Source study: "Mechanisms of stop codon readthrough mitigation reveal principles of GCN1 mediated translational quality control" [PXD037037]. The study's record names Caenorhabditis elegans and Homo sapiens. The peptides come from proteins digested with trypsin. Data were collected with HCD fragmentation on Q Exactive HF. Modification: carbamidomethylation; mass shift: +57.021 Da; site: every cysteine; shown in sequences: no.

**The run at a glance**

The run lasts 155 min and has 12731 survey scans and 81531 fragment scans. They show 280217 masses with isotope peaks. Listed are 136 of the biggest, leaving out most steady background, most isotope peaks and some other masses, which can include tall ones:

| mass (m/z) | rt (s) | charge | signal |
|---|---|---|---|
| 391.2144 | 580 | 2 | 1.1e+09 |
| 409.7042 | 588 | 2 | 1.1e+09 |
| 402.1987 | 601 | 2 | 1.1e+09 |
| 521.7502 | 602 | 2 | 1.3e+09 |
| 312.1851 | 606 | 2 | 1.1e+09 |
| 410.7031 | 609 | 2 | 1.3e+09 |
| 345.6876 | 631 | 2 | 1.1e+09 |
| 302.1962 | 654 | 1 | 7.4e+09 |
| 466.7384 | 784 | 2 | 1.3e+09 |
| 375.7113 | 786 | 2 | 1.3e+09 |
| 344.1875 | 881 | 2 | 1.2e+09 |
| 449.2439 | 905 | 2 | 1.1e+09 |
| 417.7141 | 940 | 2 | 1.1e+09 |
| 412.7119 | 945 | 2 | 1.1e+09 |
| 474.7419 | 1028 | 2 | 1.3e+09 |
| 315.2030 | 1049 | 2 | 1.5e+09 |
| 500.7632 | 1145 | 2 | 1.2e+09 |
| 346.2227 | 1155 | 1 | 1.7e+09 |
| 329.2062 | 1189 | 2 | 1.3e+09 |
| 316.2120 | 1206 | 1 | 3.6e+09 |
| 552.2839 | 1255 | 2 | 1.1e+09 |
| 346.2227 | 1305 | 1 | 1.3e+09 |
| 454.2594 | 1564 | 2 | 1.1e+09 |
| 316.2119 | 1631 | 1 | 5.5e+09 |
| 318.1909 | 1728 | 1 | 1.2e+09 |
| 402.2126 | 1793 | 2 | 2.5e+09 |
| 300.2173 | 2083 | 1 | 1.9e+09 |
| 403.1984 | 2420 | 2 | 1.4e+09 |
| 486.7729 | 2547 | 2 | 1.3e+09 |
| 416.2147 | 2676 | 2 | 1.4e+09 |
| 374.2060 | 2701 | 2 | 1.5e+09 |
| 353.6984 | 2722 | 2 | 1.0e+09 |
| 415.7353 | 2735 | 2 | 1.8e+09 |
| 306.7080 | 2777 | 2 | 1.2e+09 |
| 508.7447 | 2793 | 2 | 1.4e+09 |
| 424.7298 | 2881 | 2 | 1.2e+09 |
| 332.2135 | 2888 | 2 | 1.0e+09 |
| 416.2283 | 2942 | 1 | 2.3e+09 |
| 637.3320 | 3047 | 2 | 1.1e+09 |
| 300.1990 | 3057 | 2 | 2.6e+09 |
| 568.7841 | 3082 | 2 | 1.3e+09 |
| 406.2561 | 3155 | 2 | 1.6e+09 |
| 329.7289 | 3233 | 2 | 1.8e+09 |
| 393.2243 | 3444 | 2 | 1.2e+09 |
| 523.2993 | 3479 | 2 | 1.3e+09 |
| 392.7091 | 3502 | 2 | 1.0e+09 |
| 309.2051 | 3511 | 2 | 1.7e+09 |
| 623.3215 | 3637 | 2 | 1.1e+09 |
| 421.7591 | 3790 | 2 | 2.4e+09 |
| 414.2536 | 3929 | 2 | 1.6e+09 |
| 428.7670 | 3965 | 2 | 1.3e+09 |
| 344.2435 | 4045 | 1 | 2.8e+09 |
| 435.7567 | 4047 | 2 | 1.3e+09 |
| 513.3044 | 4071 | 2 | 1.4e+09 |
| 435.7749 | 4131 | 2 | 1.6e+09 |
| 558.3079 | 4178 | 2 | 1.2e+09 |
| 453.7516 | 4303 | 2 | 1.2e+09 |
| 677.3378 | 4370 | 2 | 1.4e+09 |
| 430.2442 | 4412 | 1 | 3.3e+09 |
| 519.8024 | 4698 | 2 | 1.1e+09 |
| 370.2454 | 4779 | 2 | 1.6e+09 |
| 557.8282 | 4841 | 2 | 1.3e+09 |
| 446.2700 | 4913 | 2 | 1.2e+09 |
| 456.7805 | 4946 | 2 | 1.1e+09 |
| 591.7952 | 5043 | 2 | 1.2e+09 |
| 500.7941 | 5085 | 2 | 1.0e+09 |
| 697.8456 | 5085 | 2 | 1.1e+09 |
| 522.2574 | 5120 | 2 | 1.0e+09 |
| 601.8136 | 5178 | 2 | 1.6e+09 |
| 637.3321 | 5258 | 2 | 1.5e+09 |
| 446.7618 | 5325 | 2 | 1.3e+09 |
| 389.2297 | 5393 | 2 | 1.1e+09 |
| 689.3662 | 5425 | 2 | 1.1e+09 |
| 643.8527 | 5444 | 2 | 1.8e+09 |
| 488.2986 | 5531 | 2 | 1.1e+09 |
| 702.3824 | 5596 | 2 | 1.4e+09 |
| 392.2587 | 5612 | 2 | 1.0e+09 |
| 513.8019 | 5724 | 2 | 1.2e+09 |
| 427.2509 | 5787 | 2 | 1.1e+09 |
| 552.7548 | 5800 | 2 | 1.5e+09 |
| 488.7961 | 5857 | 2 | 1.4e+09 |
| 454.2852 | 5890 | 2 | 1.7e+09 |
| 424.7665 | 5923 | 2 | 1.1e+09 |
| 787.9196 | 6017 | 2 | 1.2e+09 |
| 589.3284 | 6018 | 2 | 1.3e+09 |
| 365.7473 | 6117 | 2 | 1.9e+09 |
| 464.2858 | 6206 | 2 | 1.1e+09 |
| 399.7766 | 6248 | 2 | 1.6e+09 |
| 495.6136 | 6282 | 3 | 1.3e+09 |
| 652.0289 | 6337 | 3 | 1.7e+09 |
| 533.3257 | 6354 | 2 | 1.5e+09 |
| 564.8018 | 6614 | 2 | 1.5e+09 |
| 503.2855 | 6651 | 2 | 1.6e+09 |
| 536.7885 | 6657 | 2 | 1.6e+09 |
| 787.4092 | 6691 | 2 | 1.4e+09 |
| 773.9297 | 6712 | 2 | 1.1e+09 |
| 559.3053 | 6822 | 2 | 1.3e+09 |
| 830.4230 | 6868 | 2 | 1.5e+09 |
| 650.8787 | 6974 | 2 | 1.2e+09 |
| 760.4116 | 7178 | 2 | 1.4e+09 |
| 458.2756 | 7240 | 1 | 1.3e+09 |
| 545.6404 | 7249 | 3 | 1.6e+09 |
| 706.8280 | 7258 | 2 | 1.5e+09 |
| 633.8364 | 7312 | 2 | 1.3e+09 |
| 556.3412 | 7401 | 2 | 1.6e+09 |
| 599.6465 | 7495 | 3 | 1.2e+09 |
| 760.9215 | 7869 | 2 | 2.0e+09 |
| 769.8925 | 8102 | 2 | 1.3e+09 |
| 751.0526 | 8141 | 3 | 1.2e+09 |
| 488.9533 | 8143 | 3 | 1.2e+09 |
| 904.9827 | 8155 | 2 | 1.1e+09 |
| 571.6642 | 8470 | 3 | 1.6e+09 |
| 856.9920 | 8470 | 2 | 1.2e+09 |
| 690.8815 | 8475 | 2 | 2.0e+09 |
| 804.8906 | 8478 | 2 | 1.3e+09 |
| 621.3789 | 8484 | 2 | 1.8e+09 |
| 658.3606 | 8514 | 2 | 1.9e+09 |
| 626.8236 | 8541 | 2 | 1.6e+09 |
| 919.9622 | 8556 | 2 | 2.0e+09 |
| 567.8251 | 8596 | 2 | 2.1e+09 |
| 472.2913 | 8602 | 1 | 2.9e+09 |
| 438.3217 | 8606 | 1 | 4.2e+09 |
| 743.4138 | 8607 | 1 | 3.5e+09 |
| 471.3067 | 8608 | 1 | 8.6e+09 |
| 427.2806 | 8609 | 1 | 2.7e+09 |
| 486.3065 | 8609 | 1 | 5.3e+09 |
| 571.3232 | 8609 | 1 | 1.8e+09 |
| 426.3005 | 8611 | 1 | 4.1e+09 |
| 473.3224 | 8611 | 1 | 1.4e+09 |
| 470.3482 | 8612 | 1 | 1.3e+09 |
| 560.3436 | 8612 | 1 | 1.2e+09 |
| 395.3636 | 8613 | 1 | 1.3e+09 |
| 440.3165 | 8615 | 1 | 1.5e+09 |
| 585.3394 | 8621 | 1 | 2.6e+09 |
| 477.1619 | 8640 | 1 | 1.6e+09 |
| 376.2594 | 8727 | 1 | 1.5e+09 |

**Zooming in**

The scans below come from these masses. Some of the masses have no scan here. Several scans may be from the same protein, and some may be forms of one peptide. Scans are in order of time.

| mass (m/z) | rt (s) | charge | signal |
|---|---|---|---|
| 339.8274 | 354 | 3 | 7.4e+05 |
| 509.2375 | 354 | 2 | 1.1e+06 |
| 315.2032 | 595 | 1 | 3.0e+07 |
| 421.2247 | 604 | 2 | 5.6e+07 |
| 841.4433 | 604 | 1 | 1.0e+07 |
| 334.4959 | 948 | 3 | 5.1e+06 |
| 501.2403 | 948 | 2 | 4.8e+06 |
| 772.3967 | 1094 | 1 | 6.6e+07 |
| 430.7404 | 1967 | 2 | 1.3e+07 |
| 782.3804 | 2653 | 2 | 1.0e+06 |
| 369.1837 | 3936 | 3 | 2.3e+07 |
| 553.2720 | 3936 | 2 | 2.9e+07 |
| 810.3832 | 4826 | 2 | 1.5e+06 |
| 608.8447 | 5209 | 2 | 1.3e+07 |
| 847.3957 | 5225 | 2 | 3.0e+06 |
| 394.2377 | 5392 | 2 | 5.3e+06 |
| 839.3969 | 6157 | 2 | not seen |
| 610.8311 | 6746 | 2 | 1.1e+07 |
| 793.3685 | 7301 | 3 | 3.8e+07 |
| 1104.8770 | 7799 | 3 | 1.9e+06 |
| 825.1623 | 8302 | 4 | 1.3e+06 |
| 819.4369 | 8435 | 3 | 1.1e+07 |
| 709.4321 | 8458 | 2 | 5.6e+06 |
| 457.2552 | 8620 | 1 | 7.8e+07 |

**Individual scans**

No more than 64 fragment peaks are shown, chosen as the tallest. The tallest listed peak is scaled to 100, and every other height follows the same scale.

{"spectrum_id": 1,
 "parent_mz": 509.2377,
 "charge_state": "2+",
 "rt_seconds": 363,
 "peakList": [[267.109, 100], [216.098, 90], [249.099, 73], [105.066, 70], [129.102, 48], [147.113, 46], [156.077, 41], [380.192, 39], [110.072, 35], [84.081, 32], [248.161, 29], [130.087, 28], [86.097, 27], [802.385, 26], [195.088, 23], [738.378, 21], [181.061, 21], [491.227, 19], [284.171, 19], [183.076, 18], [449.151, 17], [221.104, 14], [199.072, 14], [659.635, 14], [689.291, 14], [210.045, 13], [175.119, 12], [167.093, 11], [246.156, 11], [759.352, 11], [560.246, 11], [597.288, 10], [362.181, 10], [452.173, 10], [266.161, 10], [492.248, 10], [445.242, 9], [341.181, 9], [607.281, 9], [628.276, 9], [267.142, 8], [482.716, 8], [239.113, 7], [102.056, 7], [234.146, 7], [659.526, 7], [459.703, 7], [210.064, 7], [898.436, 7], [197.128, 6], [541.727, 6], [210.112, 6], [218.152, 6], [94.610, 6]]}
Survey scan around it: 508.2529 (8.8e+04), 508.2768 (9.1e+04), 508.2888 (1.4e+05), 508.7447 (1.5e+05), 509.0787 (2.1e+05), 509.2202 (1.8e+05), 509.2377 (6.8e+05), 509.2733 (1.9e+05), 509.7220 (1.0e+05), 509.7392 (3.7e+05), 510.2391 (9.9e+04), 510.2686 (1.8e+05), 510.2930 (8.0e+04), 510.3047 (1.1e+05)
Interpreted peaks: 147.113 is y1 +K; 284.171 is y2 +H; 560.246 is y4 +M(ox)E; 689.291 is y5 +E; 802.385 is y6 +I; 216.098 is b2 +SQ; 129.102 is y1-H2O; 130.087 is y1-NH3; 266.161 is y2-H2O; 267.142 is y2-NH3; 738.378 is y6-CH4SO; 199.072 is b2-NH3; 84.081 is imm(K-NH3); 86.097 is imm(L/I); 102.056 is imm(E); 110.072 is imm(H)
Peptide matches:
- SQIEM(ox)EHK: secure
From: DUF4476 domain-containing protein (CELE_R148.3, Q8ITY8)

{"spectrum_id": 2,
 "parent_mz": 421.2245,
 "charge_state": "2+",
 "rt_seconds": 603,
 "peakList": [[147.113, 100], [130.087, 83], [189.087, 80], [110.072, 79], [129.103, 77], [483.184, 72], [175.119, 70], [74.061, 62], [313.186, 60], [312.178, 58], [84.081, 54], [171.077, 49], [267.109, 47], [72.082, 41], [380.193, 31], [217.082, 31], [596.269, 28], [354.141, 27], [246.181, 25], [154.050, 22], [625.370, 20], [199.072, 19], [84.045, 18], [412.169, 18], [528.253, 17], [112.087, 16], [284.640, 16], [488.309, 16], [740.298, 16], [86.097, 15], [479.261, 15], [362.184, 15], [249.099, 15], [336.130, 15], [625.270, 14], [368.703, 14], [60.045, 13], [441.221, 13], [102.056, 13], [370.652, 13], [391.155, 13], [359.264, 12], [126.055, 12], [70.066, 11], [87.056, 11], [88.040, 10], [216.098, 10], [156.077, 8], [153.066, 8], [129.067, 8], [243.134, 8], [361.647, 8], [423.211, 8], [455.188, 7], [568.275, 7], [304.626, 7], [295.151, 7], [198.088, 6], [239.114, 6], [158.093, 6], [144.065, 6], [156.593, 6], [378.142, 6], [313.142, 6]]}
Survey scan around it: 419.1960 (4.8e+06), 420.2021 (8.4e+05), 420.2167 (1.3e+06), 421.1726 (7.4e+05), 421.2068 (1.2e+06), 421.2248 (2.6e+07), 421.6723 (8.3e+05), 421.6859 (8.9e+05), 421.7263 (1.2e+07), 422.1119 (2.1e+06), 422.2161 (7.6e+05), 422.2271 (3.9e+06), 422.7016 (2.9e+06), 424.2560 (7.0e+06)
Interpreted peaks: 147.113 is y1 +K; 246.181 is y2 +V; 359.264 is y3 +I; 488.309 is y4 +E; 625.370 is y5 +H; 313.186 is y5 2+; 217.082 is b2 +SE; 354.141 is b3 +H; 483.184 is b4 +E; 596.269 is b5 +I; 129.103 is y1-H2O; 130.087 is y1-NH3; 368.703 is y6-H2O 2+; 199.072 is b2-H2O; 336.130 is b3-H2O; 60.045 is a1; 189.087 is a2; 455.188 is a4; 568.275 is a5; 239.114 is int(EH-CO); 243.134 is int(EI); 249.099 is int(EH-H2O); 267.109 is int(EH); 362.184 is int(HEI-H2O); 380.193 is int(HEI); 479.261 is int(HEIV); 72.082 is imm(V); 84.045 is imm(E-H2O); 84.081 is imm(K-NH3); 86.097 is imm(L/I); 102.056 is imm(E); 110.072 is imm(H)
Peptide matches:
- SEHEIVK: secure
From: Alkyldihydroxyacetonephosphate synthase (ads-1, O45218)

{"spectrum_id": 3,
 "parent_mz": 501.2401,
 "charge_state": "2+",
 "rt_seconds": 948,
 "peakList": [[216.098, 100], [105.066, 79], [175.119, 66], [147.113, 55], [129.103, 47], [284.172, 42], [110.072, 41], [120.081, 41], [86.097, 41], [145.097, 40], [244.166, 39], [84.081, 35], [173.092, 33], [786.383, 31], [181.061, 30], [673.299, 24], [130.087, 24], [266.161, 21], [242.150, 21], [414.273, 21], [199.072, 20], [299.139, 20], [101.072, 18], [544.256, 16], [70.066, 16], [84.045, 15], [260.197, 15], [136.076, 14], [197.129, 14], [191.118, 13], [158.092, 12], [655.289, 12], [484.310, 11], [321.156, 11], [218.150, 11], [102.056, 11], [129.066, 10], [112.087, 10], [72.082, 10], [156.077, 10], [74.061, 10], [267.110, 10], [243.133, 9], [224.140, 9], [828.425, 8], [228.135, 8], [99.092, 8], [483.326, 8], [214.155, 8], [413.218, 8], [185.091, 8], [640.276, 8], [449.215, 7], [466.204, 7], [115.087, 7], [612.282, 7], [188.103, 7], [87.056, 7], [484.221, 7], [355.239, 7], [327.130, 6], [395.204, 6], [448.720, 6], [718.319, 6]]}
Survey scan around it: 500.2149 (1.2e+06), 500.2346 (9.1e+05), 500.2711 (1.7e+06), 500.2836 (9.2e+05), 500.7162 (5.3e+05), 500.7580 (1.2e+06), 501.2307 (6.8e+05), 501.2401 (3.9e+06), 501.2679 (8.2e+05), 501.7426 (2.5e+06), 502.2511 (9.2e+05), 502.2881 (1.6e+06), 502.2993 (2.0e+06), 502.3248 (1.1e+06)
Against scan 1, the neutral mass is about 16.00 Da lighter. The peaks in common include that scan's b2, y1 and y2. Shifted by that mass: scan 1's y4 to 544.256, y5 to 673.299, y6 to 786.383.
Interpreted peaks: 147.113 is y1 +K; 284.172 is y2 +H; 413.218 is y3 +E; 544.256 is y4 +M; 673.299 is y5 +E; 786.383 is y6 +I; 216.098 is b2 +SQ; 129.103 is y1-H2O; 130.087 is y1-NH3; 266.161 is y2-H2O; 395.204 is y3-H2O; 655.289 is y5-H2O; 448.720 is y7-H2O 2+; 449.215 is y7-NH3 2+; 199.072 is b2-NH3; 188.103 is a2; 84.045 is imm(E-H2O); 84.081 is imm(K-NH3); 86.097 is imm(L/I); 101.072 is imm(Q); 102.056 is imm(E); 110.072 is imm(H)
Peptide matches:
- SQIEMEHK: secure
From: DUF4476 domain-containing protein (CELE_R148.3, Q8ITY8)

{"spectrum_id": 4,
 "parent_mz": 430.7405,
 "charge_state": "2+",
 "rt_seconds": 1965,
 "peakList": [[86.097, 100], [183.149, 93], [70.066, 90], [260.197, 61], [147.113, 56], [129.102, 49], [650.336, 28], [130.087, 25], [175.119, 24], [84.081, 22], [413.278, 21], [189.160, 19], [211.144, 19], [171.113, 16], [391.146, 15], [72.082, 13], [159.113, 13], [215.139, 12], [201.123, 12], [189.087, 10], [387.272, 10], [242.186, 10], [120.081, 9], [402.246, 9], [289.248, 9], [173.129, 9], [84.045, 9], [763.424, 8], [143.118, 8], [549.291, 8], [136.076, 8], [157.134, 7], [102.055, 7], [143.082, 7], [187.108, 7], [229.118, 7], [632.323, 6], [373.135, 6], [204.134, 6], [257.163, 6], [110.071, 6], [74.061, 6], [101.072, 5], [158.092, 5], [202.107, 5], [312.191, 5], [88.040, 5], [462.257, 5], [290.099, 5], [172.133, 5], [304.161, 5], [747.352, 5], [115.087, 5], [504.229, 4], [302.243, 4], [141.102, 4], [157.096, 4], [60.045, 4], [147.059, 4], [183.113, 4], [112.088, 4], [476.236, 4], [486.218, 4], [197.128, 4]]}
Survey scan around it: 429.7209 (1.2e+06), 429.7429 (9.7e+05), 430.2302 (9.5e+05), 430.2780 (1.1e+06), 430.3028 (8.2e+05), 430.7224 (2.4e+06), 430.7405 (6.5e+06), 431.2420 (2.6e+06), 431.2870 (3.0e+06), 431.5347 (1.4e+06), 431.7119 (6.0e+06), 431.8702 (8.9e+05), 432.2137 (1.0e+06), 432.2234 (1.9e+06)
Interpreted peaks: 147.113 is y1 +K; 260.197 is y2 +L; 462.257 is y4 +SD; 549.291 is y5 +S; 650.336 is y6 +T; 763.424 is y7 +I; 211.144 is b2 +PI; 312.191 is b3 +T; 129.102 is y1-H2O; 130.087 is y1-NH3; 242.186 is y2-H2O; 632.323 is y6-H2O; 183.149 is a2; 189.087 is int(TS); 197.128 is int(IT-H2O); 201.123 is int(DL-CO); 215.139 is int(IT); 229.118 is int(DL); 290.099 is int(SSD); 391.146 is int(TSSD); 60.045 is imm(S); 70.066 is imm(P); 74.061 is imm(T); 84.081 is imm(K-NH3); 86.097 is imm(L/I); 88.040 is imm(D)
Peptide matches:
- PITSSDLK: secure
From: Ribonuclease T2 protein rnst-2 (rnst-2, O61887)

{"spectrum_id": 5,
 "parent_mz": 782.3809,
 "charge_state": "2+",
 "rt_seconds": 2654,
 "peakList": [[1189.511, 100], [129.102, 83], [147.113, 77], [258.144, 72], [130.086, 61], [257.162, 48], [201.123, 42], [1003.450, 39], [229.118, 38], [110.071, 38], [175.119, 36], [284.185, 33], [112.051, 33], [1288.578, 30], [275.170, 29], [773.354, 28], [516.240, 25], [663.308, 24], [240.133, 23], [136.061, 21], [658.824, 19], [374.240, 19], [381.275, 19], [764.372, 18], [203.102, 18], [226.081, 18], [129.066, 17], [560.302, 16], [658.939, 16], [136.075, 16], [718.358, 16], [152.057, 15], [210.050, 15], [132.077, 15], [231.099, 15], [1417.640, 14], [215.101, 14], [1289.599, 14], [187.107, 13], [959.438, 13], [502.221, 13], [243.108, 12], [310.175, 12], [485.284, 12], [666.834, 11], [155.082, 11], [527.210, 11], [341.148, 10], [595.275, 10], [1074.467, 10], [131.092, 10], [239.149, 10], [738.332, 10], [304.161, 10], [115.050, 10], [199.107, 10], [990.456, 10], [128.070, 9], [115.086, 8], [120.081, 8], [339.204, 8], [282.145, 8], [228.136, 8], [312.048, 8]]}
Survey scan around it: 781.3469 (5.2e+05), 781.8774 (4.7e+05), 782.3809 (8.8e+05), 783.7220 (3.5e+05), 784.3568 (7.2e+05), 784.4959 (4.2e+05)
Interpreted peaks: 147.113 is y1 +K; 275.170 is y2 +Q; 374.240 is y3 +V; 560.302 is y5 +AD; 666.834 is y11 2+; 231.099 is b2 +TE; 516.240 is b4 +ER; 663.308 is b5 +F; 1003.450 is b8 +PQD; 502.221 is b8 2+; 1189.511 is b10 +AD; 1288.578 is b11 +V; 129.102 is y1-H2O; 130.086 is y1-NH3; 257.162 is y2-H2O; 258.144 is y2-NH3; 203.102 is a2; 773.354 is precursor-NH3 2+; 187.107 is int(DV-CO); 215.101 is int(DV); 228.136 is int(VQ); 341.148 is int(PQD); 527.210 is int(PQDAD); 120.081 is imm(F)
Peptide matches:
- TEERFPQDADVQK selected as M+1: secure
From: FACT complex subunit spt-16 (spt-16, Q9N5R9)

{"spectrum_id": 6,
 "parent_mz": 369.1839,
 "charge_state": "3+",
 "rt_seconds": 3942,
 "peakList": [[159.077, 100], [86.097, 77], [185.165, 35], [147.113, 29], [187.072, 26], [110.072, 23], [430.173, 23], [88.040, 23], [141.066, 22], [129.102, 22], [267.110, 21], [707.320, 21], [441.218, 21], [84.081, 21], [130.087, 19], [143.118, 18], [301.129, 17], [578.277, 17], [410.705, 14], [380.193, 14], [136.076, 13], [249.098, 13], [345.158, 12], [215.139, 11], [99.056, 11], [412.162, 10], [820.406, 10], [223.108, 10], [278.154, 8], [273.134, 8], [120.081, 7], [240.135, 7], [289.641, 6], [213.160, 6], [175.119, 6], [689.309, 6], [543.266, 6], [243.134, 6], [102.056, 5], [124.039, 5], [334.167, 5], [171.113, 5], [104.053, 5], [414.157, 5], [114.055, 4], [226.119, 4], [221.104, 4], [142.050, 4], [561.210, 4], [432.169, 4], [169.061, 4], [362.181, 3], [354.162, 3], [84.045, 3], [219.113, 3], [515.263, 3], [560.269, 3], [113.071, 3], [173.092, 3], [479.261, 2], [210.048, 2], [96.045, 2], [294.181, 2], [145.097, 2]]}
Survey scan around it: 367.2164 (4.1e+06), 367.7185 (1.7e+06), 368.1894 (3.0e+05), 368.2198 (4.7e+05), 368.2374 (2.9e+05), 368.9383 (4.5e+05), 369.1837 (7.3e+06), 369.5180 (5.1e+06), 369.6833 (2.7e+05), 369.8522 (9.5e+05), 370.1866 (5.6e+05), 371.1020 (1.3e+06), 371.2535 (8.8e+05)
Interpreted peaks: 147.113 is y1 +K; 278.154 is y2 +M; 441.218 is y3 +Y; 578.277 is y4 +H; 289.641 is y4 2+; 707.320 is y5 +E; 354.162 is y5 2+; 820.406 is y6 +I; 410.705 is y6 2+; 187.072 is b2 +DA; 129.102 is y1-H2O; 130.087 is y1-NH3; 560.269 is y4-H2O; 689.309 is y5-H2O; 345.158 is y5-H2O 2+; 169.061 is b2-H2O; 88.040 is a1; 159.077 is a2; 143.118 is int(AV-CO); 171.113 is int(AV); 185.165 is int(VI-CO); 213.160 is int(VI); 215.139 is int(IE-CO); 243.134 is int(IE); 249.098 is int(EH-H2O); 267.110 is int(EH); 273.134 is int(HY-CO); 301.129 is int(HY); 362.181 is int(IEH-H2O); 380.193 is int(IEH); 412.162 is int(EHY-H2O); 430.173 is int(EHY); 432.169 is int(HYM); 479.261 is int(VIEH); 561.210 is int(EHYM); 84.045 is imm(E-H2O); 84.081 is imm(K-NH3); 86.097 is imm(L/I); 102.056 is imm(E); 104.053 is imm(M); 110.072 is imm(H); 136.076 is imm(Y)
Peptide matches:
- DAVIEHYMK: secure
From: NADH dehydrogenase [ubiquinone] 1 subunit C2 (nduc-2, Q9BL33)

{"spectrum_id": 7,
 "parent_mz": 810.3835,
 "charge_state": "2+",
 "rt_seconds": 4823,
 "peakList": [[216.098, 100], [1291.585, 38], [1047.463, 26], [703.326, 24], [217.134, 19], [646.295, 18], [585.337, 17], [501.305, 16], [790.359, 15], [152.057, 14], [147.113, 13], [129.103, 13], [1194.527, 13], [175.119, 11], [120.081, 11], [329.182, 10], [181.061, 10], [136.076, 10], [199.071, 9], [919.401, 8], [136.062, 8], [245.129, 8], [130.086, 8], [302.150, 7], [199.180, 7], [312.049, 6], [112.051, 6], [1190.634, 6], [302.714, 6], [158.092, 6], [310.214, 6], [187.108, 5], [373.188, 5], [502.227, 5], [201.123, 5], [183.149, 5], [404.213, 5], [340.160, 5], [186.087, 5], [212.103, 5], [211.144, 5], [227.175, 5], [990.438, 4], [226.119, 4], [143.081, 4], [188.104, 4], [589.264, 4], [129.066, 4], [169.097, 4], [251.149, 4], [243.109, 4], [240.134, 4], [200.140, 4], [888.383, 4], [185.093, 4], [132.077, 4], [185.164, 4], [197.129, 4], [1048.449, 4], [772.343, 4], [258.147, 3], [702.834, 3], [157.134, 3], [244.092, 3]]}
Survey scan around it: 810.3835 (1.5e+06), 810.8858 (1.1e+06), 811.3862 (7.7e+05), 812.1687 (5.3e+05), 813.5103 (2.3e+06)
Interpreted peaks: 147.113 is y1 +K; 404.213 is y3 +QE; 703.326 is y6 +PSD; 790.359 is y7 +S; 919.401 is y8 +E; 990.438 is y9 +A; 1047.463 is y10 +G; 1194.527 is y11 +F; 1291.585 is y12 +P; 646.295 is y12 2+; 702.834 is y13 2+ +L; 216.098 is b2 +SQ; 329.182 is b3 +L; 129.103 is y1-H2O; 130.086 is y1-NH3; 258.147 is y2-H2O; 772.343 is y7-H2O; 199.071 is b2-NH3; 188.104 is a2; 129.066 is int(GA); 183.149 is int(LP-CO); 185.093 is int(SP); 211.144 is int(LP); 217.134 is int(PF-CO); 244.092 is int(DQ); 245.129 is int(PF); 302.150 is int(PFG); 373.188 is int(PFGA); 502.227 is int(PFGAE); 589.264 is int(PFGAES); 120.081 is imm(F)
Peptide matches:
- SQLPFGAESPSDQEK: secure
From: DUF4476 domain-containing protein (CELE_R148.3, Q8ITY8)

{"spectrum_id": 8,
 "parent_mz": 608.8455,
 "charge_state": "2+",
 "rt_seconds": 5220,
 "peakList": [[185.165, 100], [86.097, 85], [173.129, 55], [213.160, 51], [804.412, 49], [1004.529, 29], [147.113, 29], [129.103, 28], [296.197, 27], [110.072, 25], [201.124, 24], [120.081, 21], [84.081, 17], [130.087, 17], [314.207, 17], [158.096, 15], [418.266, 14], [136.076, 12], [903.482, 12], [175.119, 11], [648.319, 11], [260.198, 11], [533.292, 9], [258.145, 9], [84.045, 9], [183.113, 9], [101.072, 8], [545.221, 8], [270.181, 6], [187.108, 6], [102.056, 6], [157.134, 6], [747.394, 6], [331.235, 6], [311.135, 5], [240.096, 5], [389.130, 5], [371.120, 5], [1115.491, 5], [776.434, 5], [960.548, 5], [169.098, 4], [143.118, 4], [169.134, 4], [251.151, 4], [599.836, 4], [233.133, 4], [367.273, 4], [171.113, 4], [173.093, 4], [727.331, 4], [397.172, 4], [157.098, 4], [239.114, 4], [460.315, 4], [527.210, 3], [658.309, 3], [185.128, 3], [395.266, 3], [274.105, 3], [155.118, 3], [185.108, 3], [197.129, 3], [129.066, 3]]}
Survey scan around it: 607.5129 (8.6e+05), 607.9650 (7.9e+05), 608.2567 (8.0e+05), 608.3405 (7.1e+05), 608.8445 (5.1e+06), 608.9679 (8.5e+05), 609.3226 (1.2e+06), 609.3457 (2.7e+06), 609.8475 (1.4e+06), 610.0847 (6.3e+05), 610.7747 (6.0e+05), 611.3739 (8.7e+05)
Interpreted peaks: 147.113 is y1 +K; 260.198 is y2 +I; 331.235 is y3 +A; 418.266 is y4 +S; 533.292 is y5 +D; 648.319 is y6 +D; 747.394 is y7 +V; 804.412 is y8 +G; 903.482 is y9 +V; 1004.529 is y10 +T; 213.160 is b2 +LV; 314.207 is b3 +T; 129.103 is y1-H2O; 130.087 is y1-NH3; 296.197 is b3-H2O; 395.266 is b4-H2O; 185.165 is a2; 599.836 is precursor-H2O 2+; 157.098 is int(VG); 157.134 is int(AI-CO); 173.129 is int(VT-CO); 183.113 is int(VT-H2O); 185.128 is int(AI); 201.124 is int(VT); 258.145 is int(TVG); 274.105 is int(DSA); 389.130 is int(DDSA); 84.081 is imm(K-NH3); 86.097 is imm(L/I)
Peptide matches:
- LVTVGVDDSAIK: secure
From: Centromere/kinetochore protein zw10 homolog (czw-1, Q19642)

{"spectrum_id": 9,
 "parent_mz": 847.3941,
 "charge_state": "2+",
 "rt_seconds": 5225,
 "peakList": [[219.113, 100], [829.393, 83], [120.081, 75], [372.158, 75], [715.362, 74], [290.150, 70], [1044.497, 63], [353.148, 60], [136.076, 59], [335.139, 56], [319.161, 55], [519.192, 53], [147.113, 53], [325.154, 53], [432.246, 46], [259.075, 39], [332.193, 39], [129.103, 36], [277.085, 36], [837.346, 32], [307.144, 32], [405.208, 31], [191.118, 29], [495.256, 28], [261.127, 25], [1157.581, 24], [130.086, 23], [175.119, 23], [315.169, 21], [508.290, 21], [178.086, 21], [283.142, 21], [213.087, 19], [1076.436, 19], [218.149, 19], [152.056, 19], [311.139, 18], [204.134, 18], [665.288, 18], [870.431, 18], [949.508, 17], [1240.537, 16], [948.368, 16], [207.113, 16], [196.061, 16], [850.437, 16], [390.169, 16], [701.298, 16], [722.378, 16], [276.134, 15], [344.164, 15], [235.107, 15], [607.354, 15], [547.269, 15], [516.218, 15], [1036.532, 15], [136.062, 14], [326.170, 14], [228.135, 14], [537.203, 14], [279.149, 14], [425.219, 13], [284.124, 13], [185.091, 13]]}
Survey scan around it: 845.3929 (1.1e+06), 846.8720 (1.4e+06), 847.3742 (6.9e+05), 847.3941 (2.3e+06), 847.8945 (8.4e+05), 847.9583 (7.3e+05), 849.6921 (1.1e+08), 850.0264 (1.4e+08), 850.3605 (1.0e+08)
Interpreted peaks: 147.113 is y1 +K; 319.161 is y3 +GD; 432.246 is y4 +I; 547.269 is y5 +D; 715.362 is y7 +PA; 1044.497 is y10 +SQN; 1157.581 is y11 +I; 277.085 is b2 +EM(ox); 390.169 is b3 +L; 537.203 is b4 +M(ox); 129.103 is y1-H2O; 130.086 is y1-NH3; 213.087 is b2-CH4SO; 259.075 is b2-H2O; 326.170 is b3-CH4SO; 372.158 is b3-H2O; 519.192 is b4-H2O; 283.142 is int(NPA); 284.124 is int(PAD)
Peptide matches:
- EM(ox)LM(ox)ISQNPADIGDK: secure
From: DUF4476 domain-containing protein (CELE_R148.3, Q8ITY8)

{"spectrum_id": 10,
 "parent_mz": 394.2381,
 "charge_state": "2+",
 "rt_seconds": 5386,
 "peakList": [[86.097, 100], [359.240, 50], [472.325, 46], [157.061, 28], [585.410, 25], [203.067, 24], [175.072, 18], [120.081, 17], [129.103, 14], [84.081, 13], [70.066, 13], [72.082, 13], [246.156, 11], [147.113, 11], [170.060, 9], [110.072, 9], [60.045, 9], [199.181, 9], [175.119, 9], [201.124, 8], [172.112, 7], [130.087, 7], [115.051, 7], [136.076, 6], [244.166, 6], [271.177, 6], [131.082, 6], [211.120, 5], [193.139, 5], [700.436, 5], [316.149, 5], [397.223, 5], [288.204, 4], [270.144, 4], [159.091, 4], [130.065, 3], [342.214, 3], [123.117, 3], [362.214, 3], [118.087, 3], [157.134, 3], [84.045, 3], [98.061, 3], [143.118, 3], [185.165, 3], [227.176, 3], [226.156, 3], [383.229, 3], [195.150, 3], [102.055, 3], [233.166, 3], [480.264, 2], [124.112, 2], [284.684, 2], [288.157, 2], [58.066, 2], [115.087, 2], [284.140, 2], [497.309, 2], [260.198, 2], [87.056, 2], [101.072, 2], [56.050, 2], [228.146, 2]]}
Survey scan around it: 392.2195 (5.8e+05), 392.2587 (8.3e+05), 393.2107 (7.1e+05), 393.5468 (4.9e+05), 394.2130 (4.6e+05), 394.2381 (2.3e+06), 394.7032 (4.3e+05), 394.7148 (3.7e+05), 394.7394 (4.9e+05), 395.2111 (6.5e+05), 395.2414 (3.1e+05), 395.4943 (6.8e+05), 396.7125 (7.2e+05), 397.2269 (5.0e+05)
Interpreted peaks: 288.204 is y2 +RL; 359.240 is y3 +A; 472.325 is y4 +I; 585.410 is y5 +L; 700.436 is y6 +D; 203.067 is b2 +SD; 316.149 is b3 +L; 271.177 is y2-NH3; 342.214 is y3-NH3; 60.045 is a1; 175.072 is a2; 288.157 is a3; 199.181 is int(LI-CO); 227.176 is int(LI); 228.146 is int(AR); 86.097 is imm(L/I)
Peptide matches:
- SDLIARL: probable
From: Centromere/kinetochore protein zw10 homolog (czw-1, Q19642) (or a close relative)

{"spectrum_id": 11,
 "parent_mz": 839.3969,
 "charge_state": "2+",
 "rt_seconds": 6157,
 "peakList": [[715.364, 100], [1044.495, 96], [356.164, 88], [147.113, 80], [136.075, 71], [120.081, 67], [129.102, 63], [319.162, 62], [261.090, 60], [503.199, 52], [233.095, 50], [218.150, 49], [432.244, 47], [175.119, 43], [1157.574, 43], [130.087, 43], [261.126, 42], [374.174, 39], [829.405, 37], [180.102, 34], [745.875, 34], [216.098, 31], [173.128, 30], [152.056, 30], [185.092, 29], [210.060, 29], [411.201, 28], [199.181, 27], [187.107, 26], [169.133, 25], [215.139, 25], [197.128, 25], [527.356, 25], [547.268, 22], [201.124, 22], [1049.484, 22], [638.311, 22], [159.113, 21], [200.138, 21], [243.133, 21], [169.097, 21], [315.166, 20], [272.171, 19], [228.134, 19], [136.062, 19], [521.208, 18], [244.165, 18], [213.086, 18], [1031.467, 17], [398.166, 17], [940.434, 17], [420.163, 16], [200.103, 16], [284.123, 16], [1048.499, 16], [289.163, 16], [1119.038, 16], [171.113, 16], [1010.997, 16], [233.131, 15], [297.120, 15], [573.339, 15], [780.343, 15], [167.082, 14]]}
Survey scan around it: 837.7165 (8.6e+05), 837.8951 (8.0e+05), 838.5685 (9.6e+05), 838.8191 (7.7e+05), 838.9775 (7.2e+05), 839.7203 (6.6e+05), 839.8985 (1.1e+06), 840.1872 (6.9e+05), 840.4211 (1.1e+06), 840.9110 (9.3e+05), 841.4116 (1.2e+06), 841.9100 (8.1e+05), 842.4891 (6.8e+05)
Relative to scan 9, the neutral mass is about 15.99 Da lighter. Shared peaks include that scan's y1, y3, y4, y5, y7, y10 and y11. Moved by the same mass: that scan's b2 to 261.090, b3 to 374.174, b4 to 521.208.
Interpreted peaks: 147.113 is y1 +K; 319.162 is y3 +GD; 432.244 is y4 +I; 547.268 is y5 +D; 715.364 is y7 +PA; 829.405 is y8 +N; 1044.495 is y10 +SQ; 1157.574 is y11 +I; 261.090 is b2 +EM; 374.174 is b3 +L; 521.208 is b4 +M(ox); 129.102 is y1-H2O; 130.087 is y1-NH3; 940.434 is y9-NH3; 356.164 is b3-H2O; 503.199 is b4-H2O; 233.095 is a2; 169.097 is int(PA); 171.113 is int(IG); 173.128 is int(IS-CO); 201.124 is int(IS); 216.098 is int(SQ); 233.131 is int(LM(ox)-CO); 261.126 is int(LM(ox)); 284.123 is int(PAD); 398.166 is int(NPAD); 411.201 is int(QNPA)
Peptide matches:
- EMLM(ox)ISQNPADIGDK: secure
From: DUF4476 domain-containing protein (CELE_R148.3, Q8ITY8)

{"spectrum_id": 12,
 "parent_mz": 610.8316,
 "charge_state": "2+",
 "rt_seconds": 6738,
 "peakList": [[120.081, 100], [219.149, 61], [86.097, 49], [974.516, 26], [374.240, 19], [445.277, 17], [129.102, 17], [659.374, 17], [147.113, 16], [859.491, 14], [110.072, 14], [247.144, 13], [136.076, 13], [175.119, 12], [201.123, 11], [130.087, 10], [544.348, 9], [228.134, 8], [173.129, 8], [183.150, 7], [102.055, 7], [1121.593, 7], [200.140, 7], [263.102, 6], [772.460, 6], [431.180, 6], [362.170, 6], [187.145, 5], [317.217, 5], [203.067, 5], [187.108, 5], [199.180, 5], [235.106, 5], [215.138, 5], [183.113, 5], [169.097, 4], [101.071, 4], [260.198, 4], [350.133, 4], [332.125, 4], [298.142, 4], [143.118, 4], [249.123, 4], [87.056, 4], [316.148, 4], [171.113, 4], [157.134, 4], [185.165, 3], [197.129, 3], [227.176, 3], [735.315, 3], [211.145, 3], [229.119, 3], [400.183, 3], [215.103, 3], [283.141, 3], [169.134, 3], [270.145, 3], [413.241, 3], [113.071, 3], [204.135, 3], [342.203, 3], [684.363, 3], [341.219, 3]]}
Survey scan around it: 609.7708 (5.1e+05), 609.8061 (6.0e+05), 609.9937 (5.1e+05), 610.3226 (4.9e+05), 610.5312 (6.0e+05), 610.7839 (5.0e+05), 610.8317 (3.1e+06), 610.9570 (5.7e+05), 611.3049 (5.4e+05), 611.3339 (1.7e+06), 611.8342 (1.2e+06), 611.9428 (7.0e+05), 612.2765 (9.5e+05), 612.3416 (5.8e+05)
Interpreted peaks: 147.113 is y1 +K; 260.198 is y2 +L; 317.217 is y3 +G; 374.240 is y4 +G; 445.277 is y5 +A; 544.348 is y6 +V; 659.374 is y7 +D; 772.460 is y8 +I; 859.491 is y9 +S; 974.516 is y10 +D; 1121.593 is y11 +F; 247.144 is b2 +VF; 362.170 is b3 +D; 129.102 is y1-H2O; 130.087 is y1-NH3; 219.149 is a2; 143.118 is int(VA-CO); 171.113 is int(VA); 173.129 is int(SI-CO); 183.113 is int(SI-H2O); 187.108 is int(DV-CO); 201.123 is int(SI); 203.067 is int(DS); 215.103 is int(DV); 228.134 is int(VAG); 229.119 is int(ID); 235.106 is int(FD-CO); 263.102 is int(FD); 298.142 is int(DSI-H2O); 316.148 is int(DSI); 332.125 is int(FDS-H2O); 350.133 is int(FDS); 431.180 is int(DSID); 86.097 is imm(L/I); 120.081 is imm(F)
Peptide matches:
- VFDSIDVAGGLK: secure
From: Ribonuclease T2 protein rnst-2 (rnst-2, O61887)

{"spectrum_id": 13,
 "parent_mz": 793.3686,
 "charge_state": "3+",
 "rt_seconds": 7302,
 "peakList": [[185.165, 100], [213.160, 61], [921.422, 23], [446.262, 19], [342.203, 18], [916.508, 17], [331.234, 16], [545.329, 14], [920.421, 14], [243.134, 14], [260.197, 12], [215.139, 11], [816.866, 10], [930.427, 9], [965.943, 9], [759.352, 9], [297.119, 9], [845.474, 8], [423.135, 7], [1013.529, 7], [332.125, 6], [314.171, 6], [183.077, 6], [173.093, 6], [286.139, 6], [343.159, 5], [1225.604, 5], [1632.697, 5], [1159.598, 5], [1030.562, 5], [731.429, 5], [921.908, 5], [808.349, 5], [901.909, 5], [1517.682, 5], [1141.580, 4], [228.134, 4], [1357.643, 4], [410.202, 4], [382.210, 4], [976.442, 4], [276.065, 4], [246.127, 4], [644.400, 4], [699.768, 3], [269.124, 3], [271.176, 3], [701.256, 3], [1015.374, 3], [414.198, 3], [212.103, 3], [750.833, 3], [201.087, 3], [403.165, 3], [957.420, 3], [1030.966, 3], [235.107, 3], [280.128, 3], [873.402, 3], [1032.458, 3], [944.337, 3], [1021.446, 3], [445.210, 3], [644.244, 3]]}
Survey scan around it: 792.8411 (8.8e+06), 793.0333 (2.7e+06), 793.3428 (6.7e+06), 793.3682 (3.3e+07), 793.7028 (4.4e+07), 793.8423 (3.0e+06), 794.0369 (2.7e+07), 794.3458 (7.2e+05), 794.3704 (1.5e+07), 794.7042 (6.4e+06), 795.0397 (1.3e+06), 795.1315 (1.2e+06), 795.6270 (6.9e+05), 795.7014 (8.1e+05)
Interpreted peaks: no assignments
Peptide matches: no confident match

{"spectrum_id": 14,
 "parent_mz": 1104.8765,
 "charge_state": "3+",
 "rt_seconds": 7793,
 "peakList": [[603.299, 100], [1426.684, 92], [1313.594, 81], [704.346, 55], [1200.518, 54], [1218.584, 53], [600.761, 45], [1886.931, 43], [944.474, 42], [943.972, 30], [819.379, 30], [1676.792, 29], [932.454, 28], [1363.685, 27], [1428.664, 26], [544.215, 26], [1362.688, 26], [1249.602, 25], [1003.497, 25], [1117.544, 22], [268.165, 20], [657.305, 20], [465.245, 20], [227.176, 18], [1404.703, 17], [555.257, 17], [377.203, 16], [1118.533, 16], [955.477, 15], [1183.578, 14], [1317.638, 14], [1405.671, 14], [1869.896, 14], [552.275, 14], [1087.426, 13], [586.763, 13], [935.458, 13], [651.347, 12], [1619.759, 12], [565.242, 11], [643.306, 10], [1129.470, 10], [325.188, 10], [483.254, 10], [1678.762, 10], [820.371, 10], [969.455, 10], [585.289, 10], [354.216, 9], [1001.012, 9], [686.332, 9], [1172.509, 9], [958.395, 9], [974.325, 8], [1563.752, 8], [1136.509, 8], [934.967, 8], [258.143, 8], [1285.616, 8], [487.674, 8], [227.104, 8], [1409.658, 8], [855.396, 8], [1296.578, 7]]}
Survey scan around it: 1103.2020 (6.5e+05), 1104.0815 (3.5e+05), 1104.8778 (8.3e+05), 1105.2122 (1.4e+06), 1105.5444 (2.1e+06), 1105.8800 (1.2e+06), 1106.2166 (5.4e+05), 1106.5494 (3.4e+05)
Interpreted peaks: 377.203 is y3 +TEK; 603.299 is y5 +PE; 704.346 is y6 +T; 819.379 is y7 +D; 932.454 is y8 +L; 1003.497 is y9 +A; 1117.544 is y10 +N; 1218.584 is y11 +T; 1317.638 is y12 +V; 1404.703 is y13 +S; 1619.759 is y16 +GGT; 1676.792 is y17 +G; 1886.931 is y19 +PI; 943.972 is y19 2+; 227.176 is b2 +II; 855.396 is b8; 969.455 is b9 +N; 1129.470 is b10 +C; 565.242 is b10 2+; 1200.518 is b11 +A; 600.761 is b11 2+; 1313.594 is b12 +I; 657.305 is b12 2+; 1426.684 is b13 +I; 258.143 is y2-H2O; 585.289 is y5-H2O; 686.332 is y6-H2O; 1869.896 is y19-NH3; 934.967 is y19-H2O 2+; 935.458 is y19-NH3 2+; 1136.509 is b11-CH4SO; 1249.602 is b12-CH4SO; 1296.578 is b12-NH3; 1362.688 is b13-CH4SO; 1409.658 is b13-NH3; 227.104 is int(PE); 268.165 is int(PIG); 325.188 is int(PIGG); 483.254 is int(PIGGGT); 944.474 is y19 2+ isotope; 1363.685 is b13-CH4SO isotope
Peptide matches:
- IIEGAM(ox)SHNCAIIPIGGGTSVTNALDTPETEK: secure
From: Alkyldihydroxyacetonephosphate synthase (ads-1, O45218)

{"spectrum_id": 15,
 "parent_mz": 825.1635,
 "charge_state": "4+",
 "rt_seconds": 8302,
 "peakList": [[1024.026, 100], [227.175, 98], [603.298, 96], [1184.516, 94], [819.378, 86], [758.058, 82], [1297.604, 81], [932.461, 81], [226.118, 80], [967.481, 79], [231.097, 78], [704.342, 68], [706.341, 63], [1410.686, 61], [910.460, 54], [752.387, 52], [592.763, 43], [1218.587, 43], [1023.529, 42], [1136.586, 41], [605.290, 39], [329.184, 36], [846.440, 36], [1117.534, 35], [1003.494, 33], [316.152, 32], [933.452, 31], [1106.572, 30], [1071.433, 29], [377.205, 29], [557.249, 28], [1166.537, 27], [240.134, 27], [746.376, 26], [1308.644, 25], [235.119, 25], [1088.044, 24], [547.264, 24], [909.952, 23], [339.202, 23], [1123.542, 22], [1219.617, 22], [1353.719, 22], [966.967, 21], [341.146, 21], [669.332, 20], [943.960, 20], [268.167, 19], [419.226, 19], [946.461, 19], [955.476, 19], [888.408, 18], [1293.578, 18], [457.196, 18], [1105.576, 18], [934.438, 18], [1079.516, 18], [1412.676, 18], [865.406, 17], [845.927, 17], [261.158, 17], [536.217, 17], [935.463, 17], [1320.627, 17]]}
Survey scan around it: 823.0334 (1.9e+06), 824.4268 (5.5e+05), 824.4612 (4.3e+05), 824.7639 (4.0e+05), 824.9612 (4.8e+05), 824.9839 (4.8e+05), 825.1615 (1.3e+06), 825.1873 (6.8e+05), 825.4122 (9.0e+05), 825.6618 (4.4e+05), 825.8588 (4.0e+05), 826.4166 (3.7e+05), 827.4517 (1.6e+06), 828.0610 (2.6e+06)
Interpreted peaks: 377.205 is y3 +TEK; 603.298 is y5 +PE; 704.342 is y6 +T; 819.378 is y7 +D; 932.461 is y8 +L; 1003.494 is y9 +A; 1117.534 is y10 +N; 1218.587 is y11 +T; 943.960 is y19 2+; 227.175 is b2 +II; 557.249 is b10 2+; 1184.516 is b11 +A; 592.763 is b11 2+; 1297.604 is b12 +I; 1410.686 is b13 +I; 935.463 is y19-NH3 2+; 268.167 is int(PIG); 457.196 is int(PETE)
Peptide matches:
- IIEGAMSHNCAIIPIGGGTSVTNALDTPETEK selected as M+1: probable
From: Alkyldihydroxyacetonephosphate synthase (ads-1, O45218)

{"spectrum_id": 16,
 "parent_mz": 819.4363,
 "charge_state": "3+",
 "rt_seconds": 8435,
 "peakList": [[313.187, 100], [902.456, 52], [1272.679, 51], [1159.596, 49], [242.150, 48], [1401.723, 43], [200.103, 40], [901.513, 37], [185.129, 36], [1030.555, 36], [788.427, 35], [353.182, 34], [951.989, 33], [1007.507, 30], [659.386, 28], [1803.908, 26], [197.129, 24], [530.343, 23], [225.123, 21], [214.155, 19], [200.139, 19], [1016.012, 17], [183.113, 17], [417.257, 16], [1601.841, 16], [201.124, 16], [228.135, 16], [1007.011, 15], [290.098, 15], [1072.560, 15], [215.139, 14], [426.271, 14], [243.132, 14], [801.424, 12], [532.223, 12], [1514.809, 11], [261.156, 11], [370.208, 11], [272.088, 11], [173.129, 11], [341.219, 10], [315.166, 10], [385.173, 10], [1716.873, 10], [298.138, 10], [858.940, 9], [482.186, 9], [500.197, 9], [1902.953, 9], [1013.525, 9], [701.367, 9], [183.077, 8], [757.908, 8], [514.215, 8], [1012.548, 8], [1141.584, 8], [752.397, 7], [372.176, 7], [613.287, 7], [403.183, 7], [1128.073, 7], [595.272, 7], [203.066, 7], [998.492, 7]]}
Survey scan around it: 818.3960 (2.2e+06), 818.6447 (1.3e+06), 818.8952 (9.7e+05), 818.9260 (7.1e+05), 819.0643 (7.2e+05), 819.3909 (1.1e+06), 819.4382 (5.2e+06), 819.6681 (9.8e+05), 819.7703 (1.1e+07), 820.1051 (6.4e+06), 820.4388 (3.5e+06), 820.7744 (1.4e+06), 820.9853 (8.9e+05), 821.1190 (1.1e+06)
Interpreted peaks: 261.156 is y2 +NK; 417.257 is y3 +R; 530.343 is y4 +L; 659.386 is y5 +E; 788.427 is y6 +E; 901.513 is y7 +L; 1030.555 is y8 +E; 1159.596 is y9 +E; 1272.679 is y10 +L; 1401.723 is y11 +E; 701.367 is y11 2+; 1514.809 is y12 +L; 757.908 is y12 2+; 1601.841 is y13 +S; 801.424 is y13 2+; 1716.873 is y14 +D; 858.940 is y14 2+; 1803.908 is y15 +S; 902.456 is y15 2+; 1902.953 is y16 +V; 951.989 is y16 2+; 1016.012 is y17 2+ +Q; 1072.560 is y18 2+ +L; 185.129 is b2 +IA; 313.187 is b3 +Q; 426.271 is b4 +L; 1012.548 is y8-H2O; 1013.525 is y8-NH3; 1141.584 is y9-H2O; 1007.011 is y17-H2O 2+; 1007.507 is y17-NH3 2+; 1128.073 is y19-NH3 2+; 173.129 is int(SL-CO); 183.113 is int(SL-H2O); 200.103 is int(AQ); 200.139 is int(QV-CO); 201.124 is int(SL); 203.066 is int(SD); 214.155 is int(QL-CO); 228.135 is int(QV); 242.150 is int(QL); 272.088 is int(SDS-H2O); 290.098 is int(SDS); 315.166 is int(QVS); 341.219 is int(LQV); 370.208 is int(QLQ); 372.176 is int(ELE); 403.183 is int(SDSL)
Peptide matches:
- IAQLQVSDSLELEELEELRNK: secure
From: DUF4476 domain-containing protein (CELE_R148.3, Q8ITY8)

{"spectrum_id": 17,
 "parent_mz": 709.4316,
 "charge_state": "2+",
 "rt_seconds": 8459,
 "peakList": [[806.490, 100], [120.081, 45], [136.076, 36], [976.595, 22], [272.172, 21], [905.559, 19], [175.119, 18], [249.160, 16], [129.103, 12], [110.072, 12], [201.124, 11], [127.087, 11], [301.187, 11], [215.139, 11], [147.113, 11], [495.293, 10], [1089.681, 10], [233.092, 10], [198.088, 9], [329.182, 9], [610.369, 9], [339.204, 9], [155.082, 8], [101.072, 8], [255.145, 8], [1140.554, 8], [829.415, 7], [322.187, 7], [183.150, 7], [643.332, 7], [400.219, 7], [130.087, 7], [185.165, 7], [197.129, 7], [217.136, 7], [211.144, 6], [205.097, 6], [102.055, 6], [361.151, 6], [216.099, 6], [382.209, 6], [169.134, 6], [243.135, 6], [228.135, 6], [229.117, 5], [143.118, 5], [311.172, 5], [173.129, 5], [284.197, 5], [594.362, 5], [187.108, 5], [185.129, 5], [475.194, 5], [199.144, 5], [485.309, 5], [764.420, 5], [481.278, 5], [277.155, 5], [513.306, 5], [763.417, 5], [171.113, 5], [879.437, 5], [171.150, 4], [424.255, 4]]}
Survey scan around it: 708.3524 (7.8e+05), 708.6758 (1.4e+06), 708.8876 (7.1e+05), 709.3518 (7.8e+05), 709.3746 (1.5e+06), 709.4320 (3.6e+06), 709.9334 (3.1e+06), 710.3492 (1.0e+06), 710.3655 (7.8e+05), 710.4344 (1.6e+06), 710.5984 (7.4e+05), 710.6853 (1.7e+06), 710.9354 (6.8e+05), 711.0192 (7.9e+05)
Interpreted peaks: 175.119 is y1 +R; 272.172 is y2 +P; 610.369 is y5 +PIQ; 806.490 is y7 +PV; 976.595 is y9 +AV; 1089.681 is y10 +L; 216.099 is b3 +GTG; 329.182 is b4 +L; 513.306 is b6 +LA; 255.145 is y2-NH3; 198.088 is b3-H2O; 311.172 is b4-H2O; 424.255 is b5-H2O; 495.293 is b6-H2O; 594.362 is b7-H2O; 301.187 is a4; 485.309 is a6; 284.197 is int(GLL); 339.204 is int(PIQ); 101.072 is imm(Q)
Peptide matches:
- GTGLLAVPVPIQPR: secure
From: FAD-dependent oxidoreductase domain-containing protein 1 (CELE_M04B2.4, Q21504)

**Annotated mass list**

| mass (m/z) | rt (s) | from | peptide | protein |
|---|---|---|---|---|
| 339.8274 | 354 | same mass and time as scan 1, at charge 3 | SQIEM(ox)EHK | DUF4476 domain-containing protein (Q8ITY8) |
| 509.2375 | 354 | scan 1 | SQIEM(ox)EHK | DUF4476 domain-containing protein (Q8ITY8) |
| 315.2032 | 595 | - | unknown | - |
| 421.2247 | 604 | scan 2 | SEHEIVK | ads-1 |
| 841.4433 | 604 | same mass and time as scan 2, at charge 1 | SEHEIVK | ads-1 |
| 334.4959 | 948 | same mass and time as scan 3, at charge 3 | SQIEMEHK | DUF4476 domain-containing protein (Q8ITY8) |
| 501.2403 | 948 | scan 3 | SQIEMEHK | DUF4476 domain-containing protein (Q8ITY8) |
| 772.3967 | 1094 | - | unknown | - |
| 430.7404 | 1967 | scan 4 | PITSSDLK | rnst-2 |
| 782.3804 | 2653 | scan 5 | TEERFPQDADVQK selected as M+1 | spt-16 |
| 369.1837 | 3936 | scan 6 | DAVIEHYMK | nduc-2 |
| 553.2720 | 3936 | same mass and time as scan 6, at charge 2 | DAVIEHYMK | nduc-2 |
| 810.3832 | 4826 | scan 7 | SQLPFGAESPSDQEK | DUF4476 domain-containing protein (Q8ITY8) |
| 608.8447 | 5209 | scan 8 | LVTVGVDDSAIK | czw-1 |
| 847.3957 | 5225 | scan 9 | EM(ox)LM(ox)ISQNPADIGDK | DUF4476 domain-containing protein (Q8ITY8) |
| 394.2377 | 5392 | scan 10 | SDLIARL | czw-1 (or a close relative) |
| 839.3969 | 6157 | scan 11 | EMLM(ox)ISQNPADIGDK | DUF4476 domain-containing protein (Q8ITY8) |
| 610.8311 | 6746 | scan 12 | VFDSIDVAGGLK | rnst-2 |
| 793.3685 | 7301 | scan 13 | unknown | - |
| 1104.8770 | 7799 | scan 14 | IIEGAM(ox)SHNCAIIPIGGGTSVTNALDTPETEK | ads-1 |
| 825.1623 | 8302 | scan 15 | IIEGAMSHNCAIIPIGGGTSVTNALDTPETEK selected as M+1 | ads-1 |
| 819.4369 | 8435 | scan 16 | IAQLQVSDSLELEELEELRNK | DUF4476 domain-containing protein (Q8ITY8) |
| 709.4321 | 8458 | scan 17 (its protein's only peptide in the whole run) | GTGLLAVPVPIQPR | FAD-dependent oxidoreductase domain-containing protein 1 (Q21504) (rests on one peptide) |
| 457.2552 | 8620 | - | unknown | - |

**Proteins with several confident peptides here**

- Scans 1, 3, 7, 9, 11 and 16: 4 peptides of DUF4476 domain-containing protein (CELE_R148.3, Q8ITY8). These scans cover residues 120-134, 708-728, 828-835 and 1005-1019 of its 1130 residues.
- Scans 2, 14 and 15: 2 peptides of Alkyldihydroxyacetonephosphate synthase (ads-1, O45218). These scans cover residues 143-181 of its 597 residues.
- Scans 4 and 12: 2 peptides of Ribonuclease T2 protein rnst-2 (rnst-2, O61887). These scans cover residues 141-152 and 160-167 of its 279 residues.
- Scans 8 and 10: 2 peptides of Centromere/kinetochore protein zw10 homolog (czw-1, Q19642). These scans cover residues 407-418 and 772-778 of its 778 residues. 1 of the peptides could also come from a close relative.